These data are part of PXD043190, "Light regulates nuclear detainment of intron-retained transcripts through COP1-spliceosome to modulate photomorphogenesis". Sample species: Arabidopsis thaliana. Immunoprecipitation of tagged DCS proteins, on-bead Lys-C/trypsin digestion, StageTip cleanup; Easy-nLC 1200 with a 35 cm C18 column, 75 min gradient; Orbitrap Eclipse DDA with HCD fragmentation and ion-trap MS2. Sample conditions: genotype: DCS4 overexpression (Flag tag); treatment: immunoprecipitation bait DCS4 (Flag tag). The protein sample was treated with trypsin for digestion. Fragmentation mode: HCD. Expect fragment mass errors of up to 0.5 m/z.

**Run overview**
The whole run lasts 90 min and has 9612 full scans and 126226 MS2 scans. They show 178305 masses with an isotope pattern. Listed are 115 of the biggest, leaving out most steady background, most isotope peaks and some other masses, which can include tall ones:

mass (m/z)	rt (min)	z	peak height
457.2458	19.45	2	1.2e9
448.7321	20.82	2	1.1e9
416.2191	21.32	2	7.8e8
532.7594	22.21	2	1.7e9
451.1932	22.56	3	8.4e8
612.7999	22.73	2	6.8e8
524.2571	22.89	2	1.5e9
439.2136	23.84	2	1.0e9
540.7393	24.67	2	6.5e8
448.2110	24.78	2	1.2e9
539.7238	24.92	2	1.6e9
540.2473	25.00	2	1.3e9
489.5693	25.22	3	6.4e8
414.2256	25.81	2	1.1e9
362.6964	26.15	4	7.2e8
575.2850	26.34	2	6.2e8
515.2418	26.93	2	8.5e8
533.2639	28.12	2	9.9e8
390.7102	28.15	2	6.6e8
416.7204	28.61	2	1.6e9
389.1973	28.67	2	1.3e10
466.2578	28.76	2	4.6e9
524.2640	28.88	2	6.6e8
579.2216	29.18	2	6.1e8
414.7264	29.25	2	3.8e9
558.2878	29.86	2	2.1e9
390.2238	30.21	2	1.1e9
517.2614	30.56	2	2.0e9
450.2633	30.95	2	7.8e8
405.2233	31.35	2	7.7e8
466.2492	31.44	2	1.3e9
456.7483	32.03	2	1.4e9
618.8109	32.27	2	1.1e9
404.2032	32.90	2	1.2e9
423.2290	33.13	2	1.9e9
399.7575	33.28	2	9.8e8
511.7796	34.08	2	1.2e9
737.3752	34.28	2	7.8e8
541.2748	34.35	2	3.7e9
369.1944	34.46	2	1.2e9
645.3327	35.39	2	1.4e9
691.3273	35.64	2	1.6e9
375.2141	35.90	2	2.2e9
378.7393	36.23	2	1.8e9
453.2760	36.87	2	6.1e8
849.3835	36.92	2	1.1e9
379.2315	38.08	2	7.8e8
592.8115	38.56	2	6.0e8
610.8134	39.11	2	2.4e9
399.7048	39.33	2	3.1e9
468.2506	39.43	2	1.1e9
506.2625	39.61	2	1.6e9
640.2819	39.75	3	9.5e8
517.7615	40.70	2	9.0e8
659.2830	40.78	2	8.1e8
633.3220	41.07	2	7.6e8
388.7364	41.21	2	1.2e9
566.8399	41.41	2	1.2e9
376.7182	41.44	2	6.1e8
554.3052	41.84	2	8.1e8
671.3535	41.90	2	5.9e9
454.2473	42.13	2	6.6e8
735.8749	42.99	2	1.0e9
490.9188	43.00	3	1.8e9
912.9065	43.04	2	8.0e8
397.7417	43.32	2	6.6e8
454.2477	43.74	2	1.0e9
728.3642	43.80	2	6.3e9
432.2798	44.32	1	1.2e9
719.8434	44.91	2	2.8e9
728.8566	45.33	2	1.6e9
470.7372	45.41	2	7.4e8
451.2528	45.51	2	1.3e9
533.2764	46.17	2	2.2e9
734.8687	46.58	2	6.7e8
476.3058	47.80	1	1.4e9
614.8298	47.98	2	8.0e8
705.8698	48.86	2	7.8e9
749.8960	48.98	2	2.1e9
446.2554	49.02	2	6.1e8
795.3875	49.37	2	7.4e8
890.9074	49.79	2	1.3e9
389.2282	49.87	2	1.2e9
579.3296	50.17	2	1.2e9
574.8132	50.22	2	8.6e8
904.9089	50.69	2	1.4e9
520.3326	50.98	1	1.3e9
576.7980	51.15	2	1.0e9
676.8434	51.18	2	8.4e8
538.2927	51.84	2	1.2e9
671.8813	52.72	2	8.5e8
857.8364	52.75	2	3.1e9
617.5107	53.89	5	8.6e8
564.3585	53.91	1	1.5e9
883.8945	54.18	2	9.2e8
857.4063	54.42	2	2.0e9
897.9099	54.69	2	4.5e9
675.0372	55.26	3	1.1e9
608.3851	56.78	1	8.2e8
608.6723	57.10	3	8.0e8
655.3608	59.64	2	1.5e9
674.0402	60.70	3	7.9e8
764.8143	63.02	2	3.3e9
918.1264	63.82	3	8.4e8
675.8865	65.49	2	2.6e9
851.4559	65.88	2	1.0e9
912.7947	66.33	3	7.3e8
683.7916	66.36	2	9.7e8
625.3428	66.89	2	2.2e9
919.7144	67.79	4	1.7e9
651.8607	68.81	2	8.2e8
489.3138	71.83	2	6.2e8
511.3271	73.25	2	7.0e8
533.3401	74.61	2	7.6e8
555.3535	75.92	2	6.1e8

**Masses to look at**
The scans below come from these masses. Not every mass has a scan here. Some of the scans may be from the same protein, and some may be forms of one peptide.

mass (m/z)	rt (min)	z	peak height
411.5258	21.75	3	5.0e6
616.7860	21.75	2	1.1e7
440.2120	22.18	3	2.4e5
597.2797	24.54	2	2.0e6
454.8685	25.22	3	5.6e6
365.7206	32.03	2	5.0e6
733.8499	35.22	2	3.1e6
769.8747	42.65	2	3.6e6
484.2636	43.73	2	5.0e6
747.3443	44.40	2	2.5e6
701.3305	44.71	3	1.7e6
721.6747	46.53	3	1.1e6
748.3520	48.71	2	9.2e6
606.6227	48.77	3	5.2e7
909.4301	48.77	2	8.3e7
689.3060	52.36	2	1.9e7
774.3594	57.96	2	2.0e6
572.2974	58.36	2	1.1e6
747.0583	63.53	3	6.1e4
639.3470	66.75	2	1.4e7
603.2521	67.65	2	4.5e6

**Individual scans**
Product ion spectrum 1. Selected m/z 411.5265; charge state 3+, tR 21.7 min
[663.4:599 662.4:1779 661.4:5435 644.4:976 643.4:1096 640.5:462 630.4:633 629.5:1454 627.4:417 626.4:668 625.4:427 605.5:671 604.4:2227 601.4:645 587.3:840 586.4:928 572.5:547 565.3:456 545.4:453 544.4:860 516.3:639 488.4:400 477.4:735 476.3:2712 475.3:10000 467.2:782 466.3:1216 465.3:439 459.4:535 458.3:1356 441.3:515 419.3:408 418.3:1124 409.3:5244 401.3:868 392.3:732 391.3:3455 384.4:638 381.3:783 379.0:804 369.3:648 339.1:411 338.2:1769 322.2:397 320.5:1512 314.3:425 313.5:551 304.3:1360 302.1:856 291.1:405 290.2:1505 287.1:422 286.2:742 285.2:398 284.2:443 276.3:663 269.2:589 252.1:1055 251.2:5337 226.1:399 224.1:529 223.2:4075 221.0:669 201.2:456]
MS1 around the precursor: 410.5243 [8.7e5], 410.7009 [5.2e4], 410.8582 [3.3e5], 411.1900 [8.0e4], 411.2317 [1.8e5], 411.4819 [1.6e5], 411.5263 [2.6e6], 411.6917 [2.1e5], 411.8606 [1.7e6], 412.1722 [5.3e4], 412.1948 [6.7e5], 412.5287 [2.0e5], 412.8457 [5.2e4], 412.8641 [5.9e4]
Hits:
- HISAYGEGNER (99%)
Protein: Glutamine synthetase, chloroplastic/mitochondrial (GLN2, Q43127) (or a close relative)
Fragment matches:
- y2, 304.3
- y3, 418.3
- y4, 475.3
- y5, 604.4
- y6, 661.4
- b2, 251.2
- b3, 338.2
- b4, 409.3
- b6, 629.5
- b9++, 465.3
- y4-NH3, 458.3
- y5-H2O, 586.4
- b4-H2O, 391.3
- a2, 223.2
- b4-H2O 13C, 392.3
- y3 13C, 419.3
- y4-NH3 13C, 459.4
- y4 13C, 476.3
- y5 13C, 605.5
- b6 13C, 630.4
- y6 13C, 662.4

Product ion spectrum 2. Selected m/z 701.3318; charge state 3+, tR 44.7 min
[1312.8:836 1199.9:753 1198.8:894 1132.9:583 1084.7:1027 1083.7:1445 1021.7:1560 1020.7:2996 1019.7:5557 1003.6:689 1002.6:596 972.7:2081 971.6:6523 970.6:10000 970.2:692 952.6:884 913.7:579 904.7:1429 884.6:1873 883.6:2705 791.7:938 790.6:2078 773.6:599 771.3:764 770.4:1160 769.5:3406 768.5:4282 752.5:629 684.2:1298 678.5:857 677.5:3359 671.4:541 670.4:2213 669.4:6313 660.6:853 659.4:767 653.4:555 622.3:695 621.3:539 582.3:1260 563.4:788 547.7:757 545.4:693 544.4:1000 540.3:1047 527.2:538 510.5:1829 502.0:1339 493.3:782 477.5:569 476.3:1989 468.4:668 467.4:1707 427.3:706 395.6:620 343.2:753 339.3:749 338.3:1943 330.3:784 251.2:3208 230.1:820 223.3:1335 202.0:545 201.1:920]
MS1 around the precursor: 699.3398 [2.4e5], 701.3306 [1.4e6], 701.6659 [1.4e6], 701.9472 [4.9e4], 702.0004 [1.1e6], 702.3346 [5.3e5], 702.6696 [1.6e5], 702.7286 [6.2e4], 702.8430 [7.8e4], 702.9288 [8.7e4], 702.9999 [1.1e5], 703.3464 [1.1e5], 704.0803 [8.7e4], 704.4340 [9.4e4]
Hits:
- HLPQSNLNDISDVSDEYR (99%)
Protein: 1-aminocyclopropane-1-carboxylate oxidase 2 (ACO2, Q41931)
Fragment matches:
- y2, 338.3
- y3, 467.4
- y4, 582.3
- y5, 669.4
- y6, 768.5
- y7, 883.6
- y8, 970.6
- y9, 1083.7
- y10, 1198.8
- y11, 1312.8
- b2, 251.2
- b4, 476.3
- b5, 563.4
- b6, 677.5
- b7, 790.6
- b8, 904.7
- b9, 1019.7
- b9++, 510.5
- b10, 1132.9
- y8-H2O, 952.6
- b6-NH3, 660.6
- b7-NH3, 773.6
- b9-NH3, 1002.6
- a2, 223.3
- y3 13C, 468.4
- b4 13C, 477.5
- y5 13C, 670.4
- b6 13C, 678.5
- b7 13C, 791.7
- y7 13C, 884.6
- y8 13C, 971.6
- b9 13C, 1020.7
- y9 13C, 1084.7
- y10 13C, 1199.9

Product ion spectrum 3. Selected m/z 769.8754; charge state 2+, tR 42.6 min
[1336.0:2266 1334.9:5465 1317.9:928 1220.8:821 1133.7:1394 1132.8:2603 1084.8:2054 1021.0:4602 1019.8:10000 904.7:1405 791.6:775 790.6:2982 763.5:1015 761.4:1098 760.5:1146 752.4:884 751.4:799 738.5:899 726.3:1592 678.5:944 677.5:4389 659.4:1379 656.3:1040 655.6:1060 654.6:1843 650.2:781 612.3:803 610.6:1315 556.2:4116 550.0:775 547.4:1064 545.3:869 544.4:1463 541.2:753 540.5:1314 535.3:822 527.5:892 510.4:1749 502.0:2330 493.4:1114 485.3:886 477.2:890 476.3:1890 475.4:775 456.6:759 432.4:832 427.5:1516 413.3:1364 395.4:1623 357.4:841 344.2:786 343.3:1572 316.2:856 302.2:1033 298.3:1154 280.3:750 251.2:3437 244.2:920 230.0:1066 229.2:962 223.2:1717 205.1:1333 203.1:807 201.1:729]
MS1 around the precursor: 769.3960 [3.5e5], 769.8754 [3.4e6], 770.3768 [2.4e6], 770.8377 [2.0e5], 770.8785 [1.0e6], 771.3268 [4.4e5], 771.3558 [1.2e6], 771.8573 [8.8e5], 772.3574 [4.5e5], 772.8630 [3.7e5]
Relative to scan 2, this peptide measures about 563.24 Da lighter. The peaks in common include that scan's b2, b4, b6, b7, b8, b9 and b10. Shifted by that mass: that scan's y6 to 205.1 (y2 here).
Hits:
- HLPQSNLNDISDVS (99%)
Protein: 1-aminocyclopropane-1-carboxylate oxidase 2 (ACO2, Q41931)
Fragment matches:
- y2, 205.1
- b2, 251.2
- b4, 476.3
- b6, 677.5
- b7, 790.6
- b8, 904.7
- b9, 1019.8
- b10, 1132.8
- b11++, 610.6
- b12, 1334.9
- b12-NH3, 1317.9
- a2, 223.2
- b6 13C, 678.5
- b7 13C, 791.6
- b9 13C, 1021.0
- b10 13C, 1133.7
- b12 13C, 1336.0

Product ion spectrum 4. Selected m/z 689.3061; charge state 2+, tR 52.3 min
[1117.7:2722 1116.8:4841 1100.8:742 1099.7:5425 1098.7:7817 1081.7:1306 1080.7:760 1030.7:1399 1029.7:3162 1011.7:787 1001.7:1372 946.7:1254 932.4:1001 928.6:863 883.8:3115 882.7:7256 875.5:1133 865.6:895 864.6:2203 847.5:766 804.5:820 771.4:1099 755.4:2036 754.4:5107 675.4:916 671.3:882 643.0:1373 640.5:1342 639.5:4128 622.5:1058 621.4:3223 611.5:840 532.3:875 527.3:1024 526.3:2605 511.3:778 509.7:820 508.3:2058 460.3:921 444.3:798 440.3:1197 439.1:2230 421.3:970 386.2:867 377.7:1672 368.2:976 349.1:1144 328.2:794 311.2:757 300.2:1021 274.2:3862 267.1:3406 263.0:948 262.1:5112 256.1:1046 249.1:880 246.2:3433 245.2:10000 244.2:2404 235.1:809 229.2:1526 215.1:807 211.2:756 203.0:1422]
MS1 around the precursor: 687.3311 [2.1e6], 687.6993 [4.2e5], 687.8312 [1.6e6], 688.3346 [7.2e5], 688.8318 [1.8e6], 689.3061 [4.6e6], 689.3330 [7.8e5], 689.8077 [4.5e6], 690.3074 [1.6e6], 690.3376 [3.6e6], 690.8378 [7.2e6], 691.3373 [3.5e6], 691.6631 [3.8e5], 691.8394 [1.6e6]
Hits:
- HETASIDQFSWG (99%)
Protein: Glutamine synthetase, chloroplastic/mitochondrial (GLN2, Q43127)
Fragment matches:
- y2, 262.1
- y3, 349.1
- b2, 267.1
- b3, 368.2
- b4, 439.1
- b5, 526.3
- b6, 639.5
- b7, 754.4
- b8, 882.7
- b9, 1029.7
- b10, 1116.8
- y2-H2O, 244.2
- b2-H2O, 249.1
- b4-H2O, 421.3
- b5-H2O, 508.3
- b6-H2O, 621.4
- b9-H2O, 1011.7
- b5 13C, 527.3
- b6-H2O 13C, 622.5
- b6 13C, 640.5
- b7 13C, 755.4
- b8 13C, 883.8
- b9 13C, 1030.7
- b10 13C, 1117.7

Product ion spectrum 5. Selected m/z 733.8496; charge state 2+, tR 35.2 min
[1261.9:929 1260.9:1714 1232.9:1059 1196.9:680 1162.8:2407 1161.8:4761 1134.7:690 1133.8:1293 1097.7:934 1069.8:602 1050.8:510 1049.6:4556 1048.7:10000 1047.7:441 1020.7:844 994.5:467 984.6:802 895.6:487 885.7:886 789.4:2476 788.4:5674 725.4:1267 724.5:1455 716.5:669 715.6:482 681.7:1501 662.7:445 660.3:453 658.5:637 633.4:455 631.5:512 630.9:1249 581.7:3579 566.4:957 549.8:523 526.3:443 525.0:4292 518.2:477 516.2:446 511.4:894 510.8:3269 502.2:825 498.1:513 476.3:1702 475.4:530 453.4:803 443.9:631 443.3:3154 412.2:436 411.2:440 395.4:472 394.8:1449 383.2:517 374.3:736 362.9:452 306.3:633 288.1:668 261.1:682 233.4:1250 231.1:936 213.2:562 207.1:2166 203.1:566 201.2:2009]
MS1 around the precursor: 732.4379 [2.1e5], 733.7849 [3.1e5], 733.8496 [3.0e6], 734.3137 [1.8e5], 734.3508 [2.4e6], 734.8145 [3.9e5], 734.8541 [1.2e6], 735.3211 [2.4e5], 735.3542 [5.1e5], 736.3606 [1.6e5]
Hits:
- RPASNM(+15.99)DPYIVTS (99%)
Protein: Glutamine synthetase, chloroplastic/mitochondrial (GLN2, Q43127) (or a close relative)
Fragment matches:
- y2, 207.1
- y3, 306.3
- b5, 526.3
- b7, 788.4
- b7++, 394.8
- b8, 885.7
- b8++, 443.3
- b9, 1048.7
- b9++, 525.0
- b10, 1161.8
- b10++, 581.7
- b11, 1260.9
- b11++, 630.9
- b12++, 681.7
- b4-NH3, 395.4
- a9, 1020.7
- a10, 1133.8
- b7 13C, 789.4
- b9 13C, 1049.6
- b10 13C, 1162.8
- b11 13C, 1261.9

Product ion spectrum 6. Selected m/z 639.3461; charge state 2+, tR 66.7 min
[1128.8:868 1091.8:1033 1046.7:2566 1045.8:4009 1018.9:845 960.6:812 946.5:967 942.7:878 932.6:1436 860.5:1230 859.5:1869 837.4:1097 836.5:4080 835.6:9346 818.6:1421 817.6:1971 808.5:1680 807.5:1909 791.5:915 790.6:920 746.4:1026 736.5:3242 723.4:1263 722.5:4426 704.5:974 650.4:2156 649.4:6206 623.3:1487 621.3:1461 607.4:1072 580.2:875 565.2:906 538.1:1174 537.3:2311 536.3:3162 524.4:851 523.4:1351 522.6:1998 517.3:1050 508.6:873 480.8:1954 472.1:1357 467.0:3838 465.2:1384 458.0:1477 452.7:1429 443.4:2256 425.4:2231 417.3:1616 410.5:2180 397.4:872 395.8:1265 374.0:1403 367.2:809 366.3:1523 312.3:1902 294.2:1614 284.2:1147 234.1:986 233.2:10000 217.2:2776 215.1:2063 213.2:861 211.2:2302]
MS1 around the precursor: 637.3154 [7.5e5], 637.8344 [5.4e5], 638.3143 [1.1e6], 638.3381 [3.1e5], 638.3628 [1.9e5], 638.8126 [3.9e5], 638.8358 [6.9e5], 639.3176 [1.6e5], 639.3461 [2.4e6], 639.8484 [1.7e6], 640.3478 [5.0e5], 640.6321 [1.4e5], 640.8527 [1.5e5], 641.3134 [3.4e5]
Hits:
- VSPWHDIPLTL (99%)
Protein: Soluble inorganic pyrophosphatase 6, chloroplastic (PPA6, Q9LXC9)
Fragment matches:
- y2, 233.2
- y4, 443.4
- y7, 808.5
- y9, 1091.8
- b3, 284.2
- b5, 607.4
- b6, 722.5
- b7, 835.6
- b8, 932.6
- b8++, 467.0
- b9, 1045.8
- y4-H2O, 425.4
- y7-H2O, 790.6
- b6-H2O, 704.5
- b7-H2O, 817.6
- b10-H2O, 1128.8
- b6 13C, 723.4
- b7 13C, 836.5
- b9 13C, 1046.7

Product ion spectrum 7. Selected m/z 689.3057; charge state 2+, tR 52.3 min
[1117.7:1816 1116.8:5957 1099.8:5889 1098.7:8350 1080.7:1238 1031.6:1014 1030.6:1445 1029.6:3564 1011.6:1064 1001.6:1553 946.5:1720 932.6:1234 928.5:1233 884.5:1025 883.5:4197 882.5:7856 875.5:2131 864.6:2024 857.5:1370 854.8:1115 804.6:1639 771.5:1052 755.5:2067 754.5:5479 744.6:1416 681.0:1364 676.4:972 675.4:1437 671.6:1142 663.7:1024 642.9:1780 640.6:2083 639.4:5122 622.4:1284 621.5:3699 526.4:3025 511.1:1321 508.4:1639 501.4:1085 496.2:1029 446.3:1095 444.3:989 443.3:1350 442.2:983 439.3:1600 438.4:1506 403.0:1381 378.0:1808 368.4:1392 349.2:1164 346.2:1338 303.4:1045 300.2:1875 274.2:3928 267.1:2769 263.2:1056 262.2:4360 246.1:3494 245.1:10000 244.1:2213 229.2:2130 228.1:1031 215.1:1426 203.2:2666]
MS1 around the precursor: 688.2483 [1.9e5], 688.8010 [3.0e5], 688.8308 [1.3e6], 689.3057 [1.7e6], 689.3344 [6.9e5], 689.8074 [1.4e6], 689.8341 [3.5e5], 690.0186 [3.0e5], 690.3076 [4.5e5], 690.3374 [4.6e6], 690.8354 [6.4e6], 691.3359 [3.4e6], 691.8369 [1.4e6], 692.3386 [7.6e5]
The same precursor as scan 4 and at about the same time. Recurring here: that scan's b4, b5, b6, b7, b8, b9, y2 and y3.
Hits:
- HETASIDQFSWG (99%)
Protein: Glutamine synthetase, chloroplastic/mitochondrial (GLN2, Q43127)
Fragment matches:
- y2, 262.2
- y3, 349.2
- y4, 496.2
- b2, 267.1
- b3, 368.4
- b4, 439.3
- b5, 526.4
- b6, 639.4
- b7, 754.5
- b8, 882.5
- b9, 1029.6
- y2-H2O, 244.1
- b5-H2O, 508.4
- b6-H2O, 621.5
- b8-H2O, 864.6
- b9-H2O, 1011.6
- b10-H2O, 1098.7
- a9, 1001.6
- b6-H2O 13C, 622.4
- b7 13C, 755.5
- b8 13C, 883.5
- b9 13C, 1030.6
- b10-H2O 13C, 1099.8

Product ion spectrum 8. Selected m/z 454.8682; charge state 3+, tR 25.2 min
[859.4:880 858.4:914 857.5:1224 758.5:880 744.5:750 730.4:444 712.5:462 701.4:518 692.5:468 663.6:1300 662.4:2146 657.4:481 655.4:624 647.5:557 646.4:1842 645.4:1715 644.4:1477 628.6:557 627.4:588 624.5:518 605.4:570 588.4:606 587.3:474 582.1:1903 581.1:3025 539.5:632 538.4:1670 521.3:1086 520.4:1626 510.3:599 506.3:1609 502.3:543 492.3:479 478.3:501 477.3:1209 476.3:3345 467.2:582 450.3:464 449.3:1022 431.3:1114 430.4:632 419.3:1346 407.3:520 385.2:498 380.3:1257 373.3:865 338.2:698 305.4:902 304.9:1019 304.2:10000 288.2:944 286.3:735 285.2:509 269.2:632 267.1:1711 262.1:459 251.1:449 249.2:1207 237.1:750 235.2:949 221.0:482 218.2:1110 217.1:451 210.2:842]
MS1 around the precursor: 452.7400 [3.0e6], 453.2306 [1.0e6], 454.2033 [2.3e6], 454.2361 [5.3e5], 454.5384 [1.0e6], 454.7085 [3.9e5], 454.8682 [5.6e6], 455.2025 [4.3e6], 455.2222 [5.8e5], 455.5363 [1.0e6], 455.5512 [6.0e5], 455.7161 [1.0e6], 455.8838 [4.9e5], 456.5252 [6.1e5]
Hits:
- EHISAYGEGN(+0.98)ER (99%)
Protein: Glutamine synthetase, chloroplastic/mitochondrial (GLN2, Q43127) (or a close relative)
Fragment matches:
- y2, 304.2
- y3, 419.3
- y3++, 210.2
- y4, 476.3
- y5, 605.4
- y6, 662.4
- y9++, 492.3
- b2, 267.1
- b3, 380.3
- b5, 538.4
- b6, 701.4
- b7, 758.5
- y2-H2O, 286.3
- y5-H2O, 587.3
- y6-H2O, 644.4
- b2-H2O, 249.2
- b5-H2O, 520.4
- y4 13C, 477.3
- b5 13C, 539.5

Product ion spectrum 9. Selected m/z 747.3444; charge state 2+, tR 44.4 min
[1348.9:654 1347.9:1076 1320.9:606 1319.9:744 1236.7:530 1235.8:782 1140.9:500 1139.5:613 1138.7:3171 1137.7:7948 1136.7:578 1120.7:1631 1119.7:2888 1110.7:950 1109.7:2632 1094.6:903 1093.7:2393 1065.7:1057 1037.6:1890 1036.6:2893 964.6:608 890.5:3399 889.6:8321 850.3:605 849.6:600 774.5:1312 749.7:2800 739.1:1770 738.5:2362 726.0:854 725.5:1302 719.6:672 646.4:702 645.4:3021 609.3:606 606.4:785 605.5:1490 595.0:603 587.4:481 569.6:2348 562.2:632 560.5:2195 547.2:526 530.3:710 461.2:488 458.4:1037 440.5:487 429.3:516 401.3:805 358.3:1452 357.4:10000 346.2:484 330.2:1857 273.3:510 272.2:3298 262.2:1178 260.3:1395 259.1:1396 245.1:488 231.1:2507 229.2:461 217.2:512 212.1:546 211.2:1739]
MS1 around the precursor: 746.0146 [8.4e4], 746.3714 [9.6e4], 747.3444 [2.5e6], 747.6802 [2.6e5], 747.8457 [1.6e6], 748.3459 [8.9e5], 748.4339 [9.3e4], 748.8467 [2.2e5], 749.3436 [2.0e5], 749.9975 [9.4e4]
Hits:
- M(+15.99)E(-18.01)VATDEDFTPIK (90%)
Protein: Soluble inorganic pyrophosphatase 6, chloroplastic (PPA6, Q9LXC9)
Fragment matches:
- y3, 357.4
- y4, 458.4
- y5, 605.5
- y7, 849.6
- y8, 964.6
- y9, 1065.7
- y10, 1136.7
- y11, 1235.8
- b2, 259.1
- b4, 429.3
- b5, 530.3
- b6, 645.4
- b7, 774.5
- b8, 889.6
- b9, 1036.6
- b10, 1137.7
- b12, 1347.9
- y4-H2O, 440.5
- y5-H2O, 587.4
- a2, 231.1
- a3, 330.2
- a4, 401.3
- y10-NH3 or b10-H2O, 1119.7
- precursor-H2O++, 738.5
- y5 13C, 606.4
- b6 13C, 646.4
- b8 13C, 890.5
- b9 13C, 1037.6
- b10 13C, 1138.7
- y11 13C, 1236.7
- b12 13C, 1348.9

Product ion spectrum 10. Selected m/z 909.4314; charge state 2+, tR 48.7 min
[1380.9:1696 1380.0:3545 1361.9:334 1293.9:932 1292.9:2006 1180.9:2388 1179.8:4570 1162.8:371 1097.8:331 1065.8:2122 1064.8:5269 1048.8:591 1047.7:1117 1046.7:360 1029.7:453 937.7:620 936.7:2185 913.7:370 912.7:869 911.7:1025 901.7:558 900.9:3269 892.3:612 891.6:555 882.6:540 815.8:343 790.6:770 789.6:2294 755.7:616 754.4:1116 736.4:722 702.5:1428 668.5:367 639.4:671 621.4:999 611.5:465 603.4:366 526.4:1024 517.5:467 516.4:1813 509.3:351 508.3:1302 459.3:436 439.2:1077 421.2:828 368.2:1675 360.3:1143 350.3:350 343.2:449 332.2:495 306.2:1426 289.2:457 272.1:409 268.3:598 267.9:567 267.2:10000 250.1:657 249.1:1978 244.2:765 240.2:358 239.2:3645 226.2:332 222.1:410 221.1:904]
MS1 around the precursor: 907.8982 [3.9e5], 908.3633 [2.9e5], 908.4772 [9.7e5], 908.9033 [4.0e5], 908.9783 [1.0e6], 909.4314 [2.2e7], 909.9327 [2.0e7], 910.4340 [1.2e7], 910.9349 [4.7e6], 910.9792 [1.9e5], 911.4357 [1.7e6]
Against scan 4, this peptide measures about 440.25 Da heavier. Recurring here: scan 4's b2, b3, b4, b5, b6, b7, b8 and b9. Moved by the same mass: that scan's y2 to 702.5 (y6 here), y3 to 789.6 (y7 here).
Hits:
- HETASIDQFSWGVANR (99%)
Protein: Glutamine synthetase, chloroplastic/mitochondrial (GLN2, Q43127)
Fragment matches:
- y2, 289.2
- y3, 360.3
- y4, 459.3
- y5, 516.4
- y6, 702.5
- y7, 789.6
- y8, 936.7
- y9, 1064.8
- y10, 1179.8
- y11, 1292.9
- y12, 1380.0
- b2, 267.2
- b3, 368.2
- b4, 439.2
- b5, 526.4
- b6, 639.4
- b7, 754.4
- b8, 882.6
- b9, 1029.7
- y2-NH3, 272.1
- y3-NH3, 343.2
- y9-H2O, 1046.7
- y9-NH3, 1047.7
- y10-NH3, 1162.8
- y12-H2O, 1361.9
- b2-H2O, 249.1
- b3-H2O, 350.3
- b4-H2O, 421.2
- b5-H2O, 508.3
- b6-H2O, 621.4
- b7-H2O, 736.4
- a2, 239.2
- a6, 611.5
- precursor-H2O++, 900.9
- b5-H2O 13C, 509.3
- y5 13C, 517.5
- y7 13C, 790.6
- y8 13C, 937.7
- y9-NH3 13C, 1048.8
- y9 13C, 1065.8
- y10 13C, 1180.9
- y11 13C, 1293.9
- y12 13C, 1380.9

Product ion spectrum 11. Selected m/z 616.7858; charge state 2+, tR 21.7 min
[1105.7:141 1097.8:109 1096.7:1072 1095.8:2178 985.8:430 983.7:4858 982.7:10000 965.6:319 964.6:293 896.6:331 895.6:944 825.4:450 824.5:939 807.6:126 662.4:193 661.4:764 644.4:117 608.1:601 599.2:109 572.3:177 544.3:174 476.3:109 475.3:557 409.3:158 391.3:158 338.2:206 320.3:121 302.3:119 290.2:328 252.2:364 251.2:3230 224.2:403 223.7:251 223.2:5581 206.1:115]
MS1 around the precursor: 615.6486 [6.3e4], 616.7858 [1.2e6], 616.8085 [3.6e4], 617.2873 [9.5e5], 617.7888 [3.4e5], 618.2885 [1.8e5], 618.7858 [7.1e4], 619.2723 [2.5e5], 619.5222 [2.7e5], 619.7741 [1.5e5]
Same neutral mass as scan 1, in a different charge state and at about the same time. The peaks in common include scan 1's b2, b3, y4 and y6.
Hits:
- HISAYGEGNER (99%)
Protein: Glutamine synthetase, chloroplastic/mitochondrial (GLN2, Q43127) (or a close relative)
Fragment matches:
- y4, 475.3
- y6, 661.4
- y7, 824.5
- y8, 895.6
- y9, 982.7
- y10, 1095.8
- b2, 251.2
- b3, 338.2
- b5, 572.3
- y9-H2O, 964.6
- y9-NH3, 965.6
- a2, 223.2
- precursor-H2O++, 608.1
- y4 13C, 476.3
- y6 13C, 662.4
- y7 13C, 825.4
- y8 13C, 896.6
- y9 13C, 983.7
- y10 13C, 1096.7

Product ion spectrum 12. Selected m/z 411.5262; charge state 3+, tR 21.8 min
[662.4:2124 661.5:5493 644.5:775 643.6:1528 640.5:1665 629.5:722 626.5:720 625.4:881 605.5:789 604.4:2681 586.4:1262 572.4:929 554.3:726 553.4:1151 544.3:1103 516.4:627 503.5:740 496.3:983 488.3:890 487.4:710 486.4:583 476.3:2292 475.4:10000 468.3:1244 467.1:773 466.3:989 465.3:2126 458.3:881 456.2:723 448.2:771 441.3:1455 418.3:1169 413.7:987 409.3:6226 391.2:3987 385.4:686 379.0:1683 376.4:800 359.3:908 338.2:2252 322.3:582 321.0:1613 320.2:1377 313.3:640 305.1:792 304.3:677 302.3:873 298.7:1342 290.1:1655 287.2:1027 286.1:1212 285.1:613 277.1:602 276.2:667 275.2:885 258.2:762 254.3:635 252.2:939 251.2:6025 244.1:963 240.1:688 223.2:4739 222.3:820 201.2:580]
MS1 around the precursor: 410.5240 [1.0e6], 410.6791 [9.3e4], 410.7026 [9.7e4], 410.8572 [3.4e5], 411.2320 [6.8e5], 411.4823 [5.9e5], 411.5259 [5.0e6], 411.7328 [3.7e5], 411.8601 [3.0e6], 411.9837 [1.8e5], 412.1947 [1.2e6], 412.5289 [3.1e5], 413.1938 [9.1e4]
Same neutral mass as scan 11, at another charge and at about the same time. Shared peaks include scan 11's b2, b3, b5, y4 and y6.
Hits:
- HISAYGEGNER (99%)
Protein: Glutamine synthetase, chloroplastic/mitochondrial (GLN2, Q43127) (or a close relative)
Fragment matches:
- y2, 304.3
- y3, 418.3
- y4, 475.4
- y5, 604.4
- y6, 661.5
- b2, 251.2
- b3, 338.2
- b4, 409.3
- b5, 572.4
- b6, 629.5
- b9++, 465.3
- b3-H2O, 320.2
- b4-H2O, 391.2
- a2, 223.2
- y4 13C, 476.3
- y5 13C, 605.5
- y6 13C, 662.4

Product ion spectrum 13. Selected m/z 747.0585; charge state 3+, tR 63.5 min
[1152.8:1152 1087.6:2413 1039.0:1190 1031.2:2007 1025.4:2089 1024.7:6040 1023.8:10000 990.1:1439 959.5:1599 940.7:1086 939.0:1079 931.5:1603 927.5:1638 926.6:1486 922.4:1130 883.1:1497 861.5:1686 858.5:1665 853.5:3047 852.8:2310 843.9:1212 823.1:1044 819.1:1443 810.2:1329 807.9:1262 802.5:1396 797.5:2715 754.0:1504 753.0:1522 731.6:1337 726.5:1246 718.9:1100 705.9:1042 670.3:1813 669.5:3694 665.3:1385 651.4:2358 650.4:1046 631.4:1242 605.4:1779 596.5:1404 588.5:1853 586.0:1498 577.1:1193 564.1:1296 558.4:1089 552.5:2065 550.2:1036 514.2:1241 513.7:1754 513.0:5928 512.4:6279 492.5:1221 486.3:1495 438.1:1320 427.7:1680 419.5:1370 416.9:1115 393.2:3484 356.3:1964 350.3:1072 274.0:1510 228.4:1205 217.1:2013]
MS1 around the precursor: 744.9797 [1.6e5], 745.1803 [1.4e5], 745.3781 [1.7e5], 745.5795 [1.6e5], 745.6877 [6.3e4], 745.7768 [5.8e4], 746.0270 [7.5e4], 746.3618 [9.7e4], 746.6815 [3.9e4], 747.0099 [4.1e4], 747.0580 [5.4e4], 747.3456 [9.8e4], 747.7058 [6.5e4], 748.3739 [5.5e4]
Hits:
- KQVVDVPSSFEPEASFVVFK (99%)
Protein: Histone acetyltransferase type B catalytic subunit (HAG2, Q9FJT8)
Fragment matches:
- y3, 393.2
- y4, 492.5
- y6, 726.5
- y7, 797.5
- y8, 926.6
- y9, 1023.8
- y9++, 512.4
- y10, 1152.8
- y10++, 577.1
- y11++, 650.4
- b3, 356.3
- b4++, 228.4
- b6, 669.5
- b8, 853.5
- b9, 940.7
- b10, 1087.6
- b6 13C, 670.3
- y9 13C, 1024.7

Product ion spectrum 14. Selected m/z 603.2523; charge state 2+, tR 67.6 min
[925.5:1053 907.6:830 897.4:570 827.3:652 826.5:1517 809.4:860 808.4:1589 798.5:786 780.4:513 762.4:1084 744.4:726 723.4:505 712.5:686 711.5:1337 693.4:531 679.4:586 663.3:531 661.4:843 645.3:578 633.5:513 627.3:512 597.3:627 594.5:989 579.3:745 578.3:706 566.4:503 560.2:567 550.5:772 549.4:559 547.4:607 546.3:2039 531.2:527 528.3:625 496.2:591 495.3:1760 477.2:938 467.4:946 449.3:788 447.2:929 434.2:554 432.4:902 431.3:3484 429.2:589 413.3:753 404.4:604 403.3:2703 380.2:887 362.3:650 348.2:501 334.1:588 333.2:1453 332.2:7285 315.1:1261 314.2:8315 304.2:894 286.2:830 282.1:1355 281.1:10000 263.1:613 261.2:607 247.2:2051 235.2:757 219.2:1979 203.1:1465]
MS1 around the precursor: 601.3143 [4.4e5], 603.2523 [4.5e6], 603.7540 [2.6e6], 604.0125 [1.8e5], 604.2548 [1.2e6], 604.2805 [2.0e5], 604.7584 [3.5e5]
Hits:
- DSEYPSFVFD (99%)
Protein: 1-aminocyclopropane-1-carboxylate oxidase 2 (ACO2, Q41931)
Fragment matches:
- y2, 281.1
- y3, 380.2
- y6, 711.5
- b2, 203.1
- b3, 332.2
- b4, 495.3
- b6, 679.4
- b7, 826.5
- b8, 925.5
- y3-H2O, 362.3
- y6-H2O, 693.4
- b3-H2O, 314.2
- b4-H2O, 477.2
- b6-H2O, 661.4
- b7-H2O, 808.4
- b8-H2O, 907.6
- a3, 304.2
- a4, 467.4
- precursor-H2O++, 594.5
- b4 13C, 496.2
- y6 13C, 712.5
- b7-H2O 13C, 809.4
- b7 13C, 827.3

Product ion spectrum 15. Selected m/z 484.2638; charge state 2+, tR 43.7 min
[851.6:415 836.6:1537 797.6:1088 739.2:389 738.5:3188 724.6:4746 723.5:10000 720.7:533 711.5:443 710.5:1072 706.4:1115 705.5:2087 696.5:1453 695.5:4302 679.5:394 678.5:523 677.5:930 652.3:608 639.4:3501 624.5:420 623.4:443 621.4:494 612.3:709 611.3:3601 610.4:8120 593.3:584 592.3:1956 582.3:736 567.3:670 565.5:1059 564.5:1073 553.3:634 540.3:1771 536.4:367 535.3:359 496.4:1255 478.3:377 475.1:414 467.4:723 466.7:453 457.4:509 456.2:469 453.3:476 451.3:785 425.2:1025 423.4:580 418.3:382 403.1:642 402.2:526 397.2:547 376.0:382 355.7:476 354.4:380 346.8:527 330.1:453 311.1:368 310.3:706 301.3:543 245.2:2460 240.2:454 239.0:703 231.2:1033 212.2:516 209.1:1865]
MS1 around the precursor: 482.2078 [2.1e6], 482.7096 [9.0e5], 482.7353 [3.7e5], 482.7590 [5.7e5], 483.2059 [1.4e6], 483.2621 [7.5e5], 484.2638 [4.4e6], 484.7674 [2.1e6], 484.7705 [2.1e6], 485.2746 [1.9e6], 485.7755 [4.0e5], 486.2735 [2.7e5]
Hits:
- AHTDAGGIIL (85%)
- AHTDAGGLIL (15%)
I/L variants: identical fragment masses.
Protein: 1-aminocyclopropane-1-carboxylate oxidase 2 (ACO2, Q41931) (or a close relative)
Fragment matches (best match):
- y2, 245.2
- b2, 209.1
- b3, 310.3
- b4, 425.2
- b5, 496.4
- b6, 553.3
- b7, 610.4
- b8, 723.5
- b9, 836.6
- b5-H2O, 478.3
- b6-H2O, 535.3
- b7-H2O, 592.3
- b8-H2O, 705.5
- b7-H2O 13C, 593.3
- b7 13C, 611.3
- b8-H2O 13C, 706.4
- b8 13C, 724.6

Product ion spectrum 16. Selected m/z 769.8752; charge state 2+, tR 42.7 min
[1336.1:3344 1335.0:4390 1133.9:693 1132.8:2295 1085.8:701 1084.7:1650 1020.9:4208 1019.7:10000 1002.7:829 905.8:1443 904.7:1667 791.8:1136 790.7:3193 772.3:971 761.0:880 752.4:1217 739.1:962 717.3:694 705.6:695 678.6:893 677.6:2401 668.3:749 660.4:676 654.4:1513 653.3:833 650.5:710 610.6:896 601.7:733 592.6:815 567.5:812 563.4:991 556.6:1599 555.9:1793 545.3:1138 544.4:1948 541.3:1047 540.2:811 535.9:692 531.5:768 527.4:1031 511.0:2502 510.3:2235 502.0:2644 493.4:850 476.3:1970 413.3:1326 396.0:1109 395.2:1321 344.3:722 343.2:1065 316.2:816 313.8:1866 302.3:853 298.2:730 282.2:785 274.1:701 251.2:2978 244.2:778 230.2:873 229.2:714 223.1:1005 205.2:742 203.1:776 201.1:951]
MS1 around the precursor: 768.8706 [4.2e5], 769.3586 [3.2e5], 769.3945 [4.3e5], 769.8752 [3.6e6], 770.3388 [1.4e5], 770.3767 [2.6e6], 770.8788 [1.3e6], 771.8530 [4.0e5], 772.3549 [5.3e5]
The same precursor as scan 3 and at about the same time. Shared peaks include scan 3's b6, b7, b8, b9, b10, b11++, b12 and y2.
Hits:
- HLPQSNLNDISDVS (99%)
Protein: 1-aminocyclopropane-1-carboxylate oxidase 2 (ACO2, Q41931)
Fragment matches:
- y2, 205.2
- b2, 251.2
- b4, 476.3
- b5, 563.4
- b6, 677.6
- b7, 790.7
- b8, 904.7
- b9, 1019.7
- b10, 1132.8
- b11++, 610.6
- b12, 1335.0
- y3-H2O, 302.3
- b6-NH3, 660.4
- b9-NH3, 1002.7
- precursor-H2O++, 761.0
- b6 13C, 678.6
- b7 13C, 791.8
- b9 13C, 1020.9
- b10 13C, 1133.9
- b12 13C, 1336.1

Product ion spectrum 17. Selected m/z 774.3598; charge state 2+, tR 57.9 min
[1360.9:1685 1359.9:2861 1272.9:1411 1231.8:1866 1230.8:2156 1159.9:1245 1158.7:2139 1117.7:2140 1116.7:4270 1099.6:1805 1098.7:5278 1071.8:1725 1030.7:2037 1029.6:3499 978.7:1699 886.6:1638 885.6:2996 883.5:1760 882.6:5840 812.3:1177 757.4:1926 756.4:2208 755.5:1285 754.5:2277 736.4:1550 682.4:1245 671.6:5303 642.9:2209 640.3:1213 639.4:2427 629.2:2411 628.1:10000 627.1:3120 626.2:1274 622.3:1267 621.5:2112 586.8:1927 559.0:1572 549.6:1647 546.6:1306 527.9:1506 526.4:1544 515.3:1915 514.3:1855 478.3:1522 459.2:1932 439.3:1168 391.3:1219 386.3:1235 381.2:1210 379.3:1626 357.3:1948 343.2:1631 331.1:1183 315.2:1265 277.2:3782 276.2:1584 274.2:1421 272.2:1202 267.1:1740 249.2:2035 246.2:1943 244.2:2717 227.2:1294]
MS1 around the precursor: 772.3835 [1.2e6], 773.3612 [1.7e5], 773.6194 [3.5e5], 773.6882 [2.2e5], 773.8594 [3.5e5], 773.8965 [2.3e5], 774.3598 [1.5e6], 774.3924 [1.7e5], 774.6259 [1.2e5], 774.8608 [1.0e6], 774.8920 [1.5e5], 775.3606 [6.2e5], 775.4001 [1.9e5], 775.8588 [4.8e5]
Compared with scan 4, the neutral mass is about 170.11 Da heavier. Shared peaks include scan 4's b2, b4, b5, b6, b7, b8, b9 and b10.
Hits:
- HETASIDQFSWGVA (99%)
Protein: Glutamine synthetase, chloroplastic/mitochondrial (GLN2, Q43127)
Fragment matches:
- y3, 246.2
- b2, 267.1
- b4, 439.3
- b5, 526.4
- b6, 639.4
- b7, 754.5
- b8, 882.6
- b9, 1029.6
- b10, 1116.7
- b10++, 559.0
- b12, 1359.9
- b2-H2O, 249.2
- b6-H2O, 621.5
- b7-H2O, 736.4
- b10-H2O, 1098.7
- b12-H2O++, 671.6
- b6 13C, 640.3
- b7 13C, 755.5
- b8 13C, 883.5
- b9 13C, 1030.7
- b10 13C, 1117.7
- b12 13C, 1360.9

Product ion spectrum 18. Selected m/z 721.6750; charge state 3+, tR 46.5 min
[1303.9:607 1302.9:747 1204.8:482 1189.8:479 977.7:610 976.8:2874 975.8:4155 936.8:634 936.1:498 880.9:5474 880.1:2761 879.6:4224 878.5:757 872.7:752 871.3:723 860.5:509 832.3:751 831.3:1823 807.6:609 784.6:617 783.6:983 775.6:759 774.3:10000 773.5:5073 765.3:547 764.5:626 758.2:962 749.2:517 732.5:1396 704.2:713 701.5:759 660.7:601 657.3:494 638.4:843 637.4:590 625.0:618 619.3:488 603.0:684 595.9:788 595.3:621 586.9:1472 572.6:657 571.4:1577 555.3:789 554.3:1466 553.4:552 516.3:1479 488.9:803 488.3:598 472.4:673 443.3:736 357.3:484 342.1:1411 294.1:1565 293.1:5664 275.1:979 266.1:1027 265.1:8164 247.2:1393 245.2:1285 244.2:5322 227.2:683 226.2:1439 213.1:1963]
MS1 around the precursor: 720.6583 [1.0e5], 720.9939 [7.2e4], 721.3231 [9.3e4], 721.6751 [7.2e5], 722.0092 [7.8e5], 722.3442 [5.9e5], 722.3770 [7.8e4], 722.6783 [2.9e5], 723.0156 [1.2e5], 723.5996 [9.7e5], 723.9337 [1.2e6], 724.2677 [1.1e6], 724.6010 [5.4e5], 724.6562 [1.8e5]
Hits:
- EYIPDPEDTKPAGYDDIPK (99%)
Protein: Calreticulin-1 (CRT1, O04151)
Fragment matches:
- y2, 244.2
- y3, 357.3
- y4, 472.4
- y8, 878.5
- y9, 975.8
- y9++, 488.3
- y11, 1204.8
- y11++, 603.0
- y12++, 660.7
- y14++, 773.5
- y14+++, 516.3
- y15++, 831.3
- y15+++, 554.3
- y16++, 879.6
- y16+++, 586.9
- y17++, 936.1
- b2, 293.1
- y2-H2O, 226.2
- y6-H2O, 732.5
- y8-H2O, 860.5
- b2-H2O, 275.1
- a2, 265.1
- y9 13C, 976.8

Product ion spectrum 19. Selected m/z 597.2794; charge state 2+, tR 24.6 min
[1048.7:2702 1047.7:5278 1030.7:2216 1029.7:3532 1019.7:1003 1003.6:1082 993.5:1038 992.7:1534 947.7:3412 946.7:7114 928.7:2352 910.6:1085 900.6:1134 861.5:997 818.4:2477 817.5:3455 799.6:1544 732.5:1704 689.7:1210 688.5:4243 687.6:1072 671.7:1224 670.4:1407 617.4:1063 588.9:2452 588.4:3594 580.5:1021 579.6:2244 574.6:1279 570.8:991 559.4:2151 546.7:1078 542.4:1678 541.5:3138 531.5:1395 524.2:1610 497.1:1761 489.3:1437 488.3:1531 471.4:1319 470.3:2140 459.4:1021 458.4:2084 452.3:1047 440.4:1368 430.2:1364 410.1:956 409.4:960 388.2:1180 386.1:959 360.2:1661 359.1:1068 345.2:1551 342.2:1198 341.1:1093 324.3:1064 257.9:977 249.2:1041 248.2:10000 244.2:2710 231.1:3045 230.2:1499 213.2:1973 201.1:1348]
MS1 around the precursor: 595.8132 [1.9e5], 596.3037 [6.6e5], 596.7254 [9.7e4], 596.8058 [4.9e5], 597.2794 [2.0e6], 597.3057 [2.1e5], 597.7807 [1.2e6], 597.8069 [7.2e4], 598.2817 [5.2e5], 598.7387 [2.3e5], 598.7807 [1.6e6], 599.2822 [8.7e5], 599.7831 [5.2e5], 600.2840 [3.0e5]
Hits:
- EETKEAEETK (70%)
- another sequence or form (30%)
Protein: Calreticulin-1 (CRT1, O04151), if the peptide is right
Fragment matches:
- y2, 248.2
- b3, 360.2
- b4, 488.3
- b5, 617.4
- b6, 688.5
- b7, 817.5
- b8, 946.7
- b9, 1047.7
- y5-H2O, 559.4
- b3-H2O, 342.2
- b4-H2O, 470.3
- b6-H2O, 670.4
- b7-H2O, 799.6
- b9-H2O, 1029.7
- a2, 231.1
- precursor-H2O++, 588.4
- b8 13C, 947.7
- b9-H2O 13C, 1030.7
- b9 13C, 1048.7

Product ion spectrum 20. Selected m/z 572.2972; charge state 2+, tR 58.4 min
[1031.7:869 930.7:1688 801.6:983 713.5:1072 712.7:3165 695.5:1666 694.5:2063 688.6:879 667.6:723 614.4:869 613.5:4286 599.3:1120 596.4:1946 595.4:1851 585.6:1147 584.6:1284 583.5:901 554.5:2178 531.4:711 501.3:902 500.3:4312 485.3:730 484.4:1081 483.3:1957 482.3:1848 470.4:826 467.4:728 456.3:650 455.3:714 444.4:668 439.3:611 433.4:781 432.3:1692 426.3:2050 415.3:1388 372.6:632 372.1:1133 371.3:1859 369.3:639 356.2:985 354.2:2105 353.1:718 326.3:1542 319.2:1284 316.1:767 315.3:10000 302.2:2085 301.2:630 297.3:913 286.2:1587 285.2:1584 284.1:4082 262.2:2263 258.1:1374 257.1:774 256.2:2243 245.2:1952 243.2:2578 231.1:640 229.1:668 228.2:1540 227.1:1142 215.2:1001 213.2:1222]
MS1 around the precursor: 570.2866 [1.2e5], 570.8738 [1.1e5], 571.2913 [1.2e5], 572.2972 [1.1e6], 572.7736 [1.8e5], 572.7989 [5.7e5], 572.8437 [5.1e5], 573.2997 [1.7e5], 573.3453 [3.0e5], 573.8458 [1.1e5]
Hits:
- QELEIVLGNE (99%)
Protein: hypothetical protein (AT9943_LOCUS103, A0A7G2DQM9)
Fragment matches:
- y2, 262.2
- y3, 319.2
- y4, 432.3
- y5, 531.4
- b2, 258.1
- b3, 371.3
- b4, 500.3
- b5, 613.5
- b6, 712.7
- y2-NH3, 245.2
- y3-H2O, 301.2
- y3-NH3, 302.2
- y4-NH3, 415.3
- b3-NH3, 354.2
- b4-H2O, 482.3
- b4-NH3, 483.3
- b5-H2O, 595.4
- b5-NH3, 596.4
- b6-H2O, 694.5
- b4 13C, 501.3
- b5 13C, 614.4
- b6 13C, 713.5

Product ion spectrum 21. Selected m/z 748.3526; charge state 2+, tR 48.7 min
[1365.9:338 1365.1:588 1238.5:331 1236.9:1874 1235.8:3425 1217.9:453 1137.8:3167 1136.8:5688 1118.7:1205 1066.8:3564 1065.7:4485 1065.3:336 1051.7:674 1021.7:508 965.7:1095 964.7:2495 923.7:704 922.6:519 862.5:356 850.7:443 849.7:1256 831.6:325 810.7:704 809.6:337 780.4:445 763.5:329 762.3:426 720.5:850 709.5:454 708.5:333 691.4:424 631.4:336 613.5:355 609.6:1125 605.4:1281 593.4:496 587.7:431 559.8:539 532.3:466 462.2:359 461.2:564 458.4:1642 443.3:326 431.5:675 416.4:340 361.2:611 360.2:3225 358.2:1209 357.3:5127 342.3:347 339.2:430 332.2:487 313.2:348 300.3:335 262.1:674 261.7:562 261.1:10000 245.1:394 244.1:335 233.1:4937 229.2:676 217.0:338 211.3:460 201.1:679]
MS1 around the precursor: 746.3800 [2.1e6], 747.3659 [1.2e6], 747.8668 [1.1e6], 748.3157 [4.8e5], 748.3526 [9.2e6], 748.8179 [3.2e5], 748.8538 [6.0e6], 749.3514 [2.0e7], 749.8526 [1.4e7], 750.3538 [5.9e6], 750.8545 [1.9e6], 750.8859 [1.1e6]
Compared with scan 9, this peptide measures about 2.02 Da heavier. Recurring here: scan 9's y3, y4, y5, y7, y8, y9, y10 and y11.
Hits:
- MEVATDEDFTPIK (99%)
Protein: Soluble inorganic pyrophosphatase 6, chloroplastic (PPA6, Q9LXC9)
Fragment matches:
- y3, 357.3
- y4, 458.4
- y5, 605.4
- y6, 720.5
- y7, 849.7
- y8, 964.7
- y9, 1065.7
- y10, 1136.8
- y11, 1235.8
- b2, 261.1
- b3, 360.2
- b4, 431.5
- b5, 532.3
- y5-H2O, 587.7
- y7-H2O, 831.6
- y10-H2O, 1118.7
- y11-H2O, 1217.9
- y11-H2O++, 609.6
- b3-H2O, 342.3
- a2, 233.1
- a3, 332.2
- y3 13C, 358.2
- b3 13C, 361.2
- y7 13C, 850.7
- y8 13C, 965.7
- y9 13C, 1066.8
- y10 13C, 1137.8

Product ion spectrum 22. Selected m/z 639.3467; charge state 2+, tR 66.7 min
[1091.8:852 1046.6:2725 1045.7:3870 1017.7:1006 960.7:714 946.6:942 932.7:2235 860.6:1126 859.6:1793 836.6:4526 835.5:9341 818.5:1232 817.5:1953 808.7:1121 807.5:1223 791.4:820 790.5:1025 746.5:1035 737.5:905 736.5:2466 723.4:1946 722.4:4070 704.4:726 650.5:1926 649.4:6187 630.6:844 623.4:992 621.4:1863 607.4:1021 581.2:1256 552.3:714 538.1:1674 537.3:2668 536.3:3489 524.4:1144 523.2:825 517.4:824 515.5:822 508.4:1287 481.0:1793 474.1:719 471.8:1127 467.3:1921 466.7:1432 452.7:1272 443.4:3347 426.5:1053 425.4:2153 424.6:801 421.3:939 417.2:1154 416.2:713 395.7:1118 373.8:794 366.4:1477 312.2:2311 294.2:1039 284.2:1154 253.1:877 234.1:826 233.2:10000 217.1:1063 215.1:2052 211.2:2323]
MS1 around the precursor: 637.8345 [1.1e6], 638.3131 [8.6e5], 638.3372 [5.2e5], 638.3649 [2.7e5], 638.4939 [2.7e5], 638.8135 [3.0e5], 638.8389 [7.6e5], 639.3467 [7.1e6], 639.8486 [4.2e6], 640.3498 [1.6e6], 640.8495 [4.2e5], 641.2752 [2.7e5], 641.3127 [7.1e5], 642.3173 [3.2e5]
The same precursor as scan 6 and at about the same time. The peaks in common include that scan's b5, b6, b7, b8, b9, y2, y4 and y9.
Hits:
- VSPWHDIPLTL (99%)
Protein: Soluble inorganic pyrophosphatase 6, chloroplastic (PPA6, Q9LXC9)
Fragment matches:
- y2, 233.2
- y4, 443.4
- y9, 1091.8
- b3, 284.2
- b5, 607.4
- b6, 722.4
- b7, 835.5
- b8, 932.7
- b9, 1045.7
- y4-H2O, 425.4
- y7-H2O, 790.5
- b6-H2O, 704.4
- b7-H2O, 817.5
- a7, 807.5
- precursor-H2O++, 630.6
- b6 13C, 723.4
- b7-H2O 13C, 818.5
- b7 13C, 836.6
- b9 13C, 1046.6

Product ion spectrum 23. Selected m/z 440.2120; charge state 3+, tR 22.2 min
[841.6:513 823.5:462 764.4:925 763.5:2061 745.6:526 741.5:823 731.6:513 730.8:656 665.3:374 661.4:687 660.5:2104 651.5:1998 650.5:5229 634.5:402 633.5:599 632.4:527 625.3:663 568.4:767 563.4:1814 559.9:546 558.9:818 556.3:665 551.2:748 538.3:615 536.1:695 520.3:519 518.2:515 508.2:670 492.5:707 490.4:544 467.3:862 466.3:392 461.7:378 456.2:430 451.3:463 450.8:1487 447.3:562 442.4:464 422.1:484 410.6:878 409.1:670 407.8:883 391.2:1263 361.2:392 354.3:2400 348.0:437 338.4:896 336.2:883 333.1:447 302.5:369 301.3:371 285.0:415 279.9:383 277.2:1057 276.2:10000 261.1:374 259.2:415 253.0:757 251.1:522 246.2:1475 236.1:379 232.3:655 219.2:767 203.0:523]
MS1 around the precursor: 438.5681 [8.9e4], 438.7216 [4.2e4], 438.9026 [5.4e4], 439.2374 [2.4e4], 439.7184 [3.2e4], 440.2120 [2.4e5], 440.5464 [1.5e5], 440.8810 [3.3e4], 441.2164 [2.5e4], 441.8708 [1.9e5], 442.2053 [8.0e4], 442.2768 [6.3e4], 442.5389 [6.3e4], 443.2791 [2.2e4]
Hits:
- TTTDHLSATDTR (99%)
Protein: PUB 62/63 C-terminal domain-containing protein (Q9LT19)
Fragment matches:
- y2, 276.2
- y3, 391.2
- y5, 563.4
- y6, 650.5
- y7, 763.5
- y8++, 450.8
- y10++, 558.9
- b5, 556.3
- b5-H2O, 538.3
- y6 13C, 651.5
- y7 13C, 764.4

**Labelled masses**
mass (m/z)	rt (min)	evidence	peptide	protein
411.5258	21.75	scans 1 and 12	HISAYGEGNER	GLN2 (or a close relative)
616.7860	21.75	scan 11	HISAYGEGNER	GLN2 (or a close relative)
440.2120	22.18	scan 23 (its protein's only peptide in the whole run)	TTTDHLSATDTR	PUB 62/63 C-terminal domain-containing protein (Q9LT19) (rests on one peptide)
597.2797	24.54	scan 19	EETKEAEETK (uncertain)	CRT1, if the peptide is right
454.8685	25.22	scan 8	EHISAYGEGN(+0.98)ER	GLN2 (or a close relative)
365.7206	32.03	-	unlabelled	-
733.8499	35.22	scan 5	RPASNM(+15.99)DPYIVTS	GLN2 (or a close relative)
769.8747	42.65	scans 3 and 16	HLPQSNLNDISDVS	ACO2
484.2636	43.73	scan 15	AHTDAGGIIL	ACO2 (or a close relative)
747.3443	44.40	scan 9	M(+15.99)E(-18.01)VATDEDFTPIK	PPA6
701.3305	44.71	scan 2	HLPQSNLNDISDVSDEYR	ACO2
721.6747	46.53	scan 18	EYIPDPEDTKPAGYDDIPK	CRT1
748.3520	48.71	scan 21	MEVATDEDFTPIK	PPA6
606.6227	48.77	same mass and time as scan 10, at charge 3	HETASIDQFSWGVANR	GLN2
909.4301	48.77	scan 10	HETASIDQFSWGVANR	GLN2
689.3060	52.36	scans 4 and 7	HETASIDQFSWG	GLN2
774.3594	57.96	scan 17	HETASIDQFSWGVA	GLN2
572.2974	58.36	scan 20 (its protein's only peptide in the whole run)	QELEIVLGNE	hypothetical protein (A0A7G2DQM9) (rests on one peptide)
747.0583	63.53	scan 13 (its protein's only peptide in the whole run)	KQVVDVPSSFEPEASFVVFK	HAG2 (rests on one peptide)
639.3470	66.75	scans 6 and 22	VSPWHDIPLTL	PPA6
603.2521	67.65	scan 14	DSEYPSFVFD	ACO2

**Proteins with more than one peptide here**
- Scans 1, 4, 5, 7, 8, 10, 11, 12 and 17: 6 peptides of Glutamine synthetase, chloroplastic/mitochondrial (GLN2, Q43127). These scans cover residues 337-348, 354-369 and 391-403 of its 430 residues. 3 of the peptides could also come from a close relative.
- Scans 2, 3, 14, 15 and 16: 4 peptides of 1-aminocyclopropane-1-carboxylate oxidase 2 (ACO2, Q41931). These scans cover residues 97-114, 179-188 and 272-281 of its 320 residues. 1 of the peptides could also come from a close relative.
- Scans 6, 9, 21 and 22: 2 peptides of Soluble inorganic pyrophosphatase 6, chloroplastic (PPA6, Q9LXC9). These scans cover residues 90-100 and 119-131 of its 300 residues.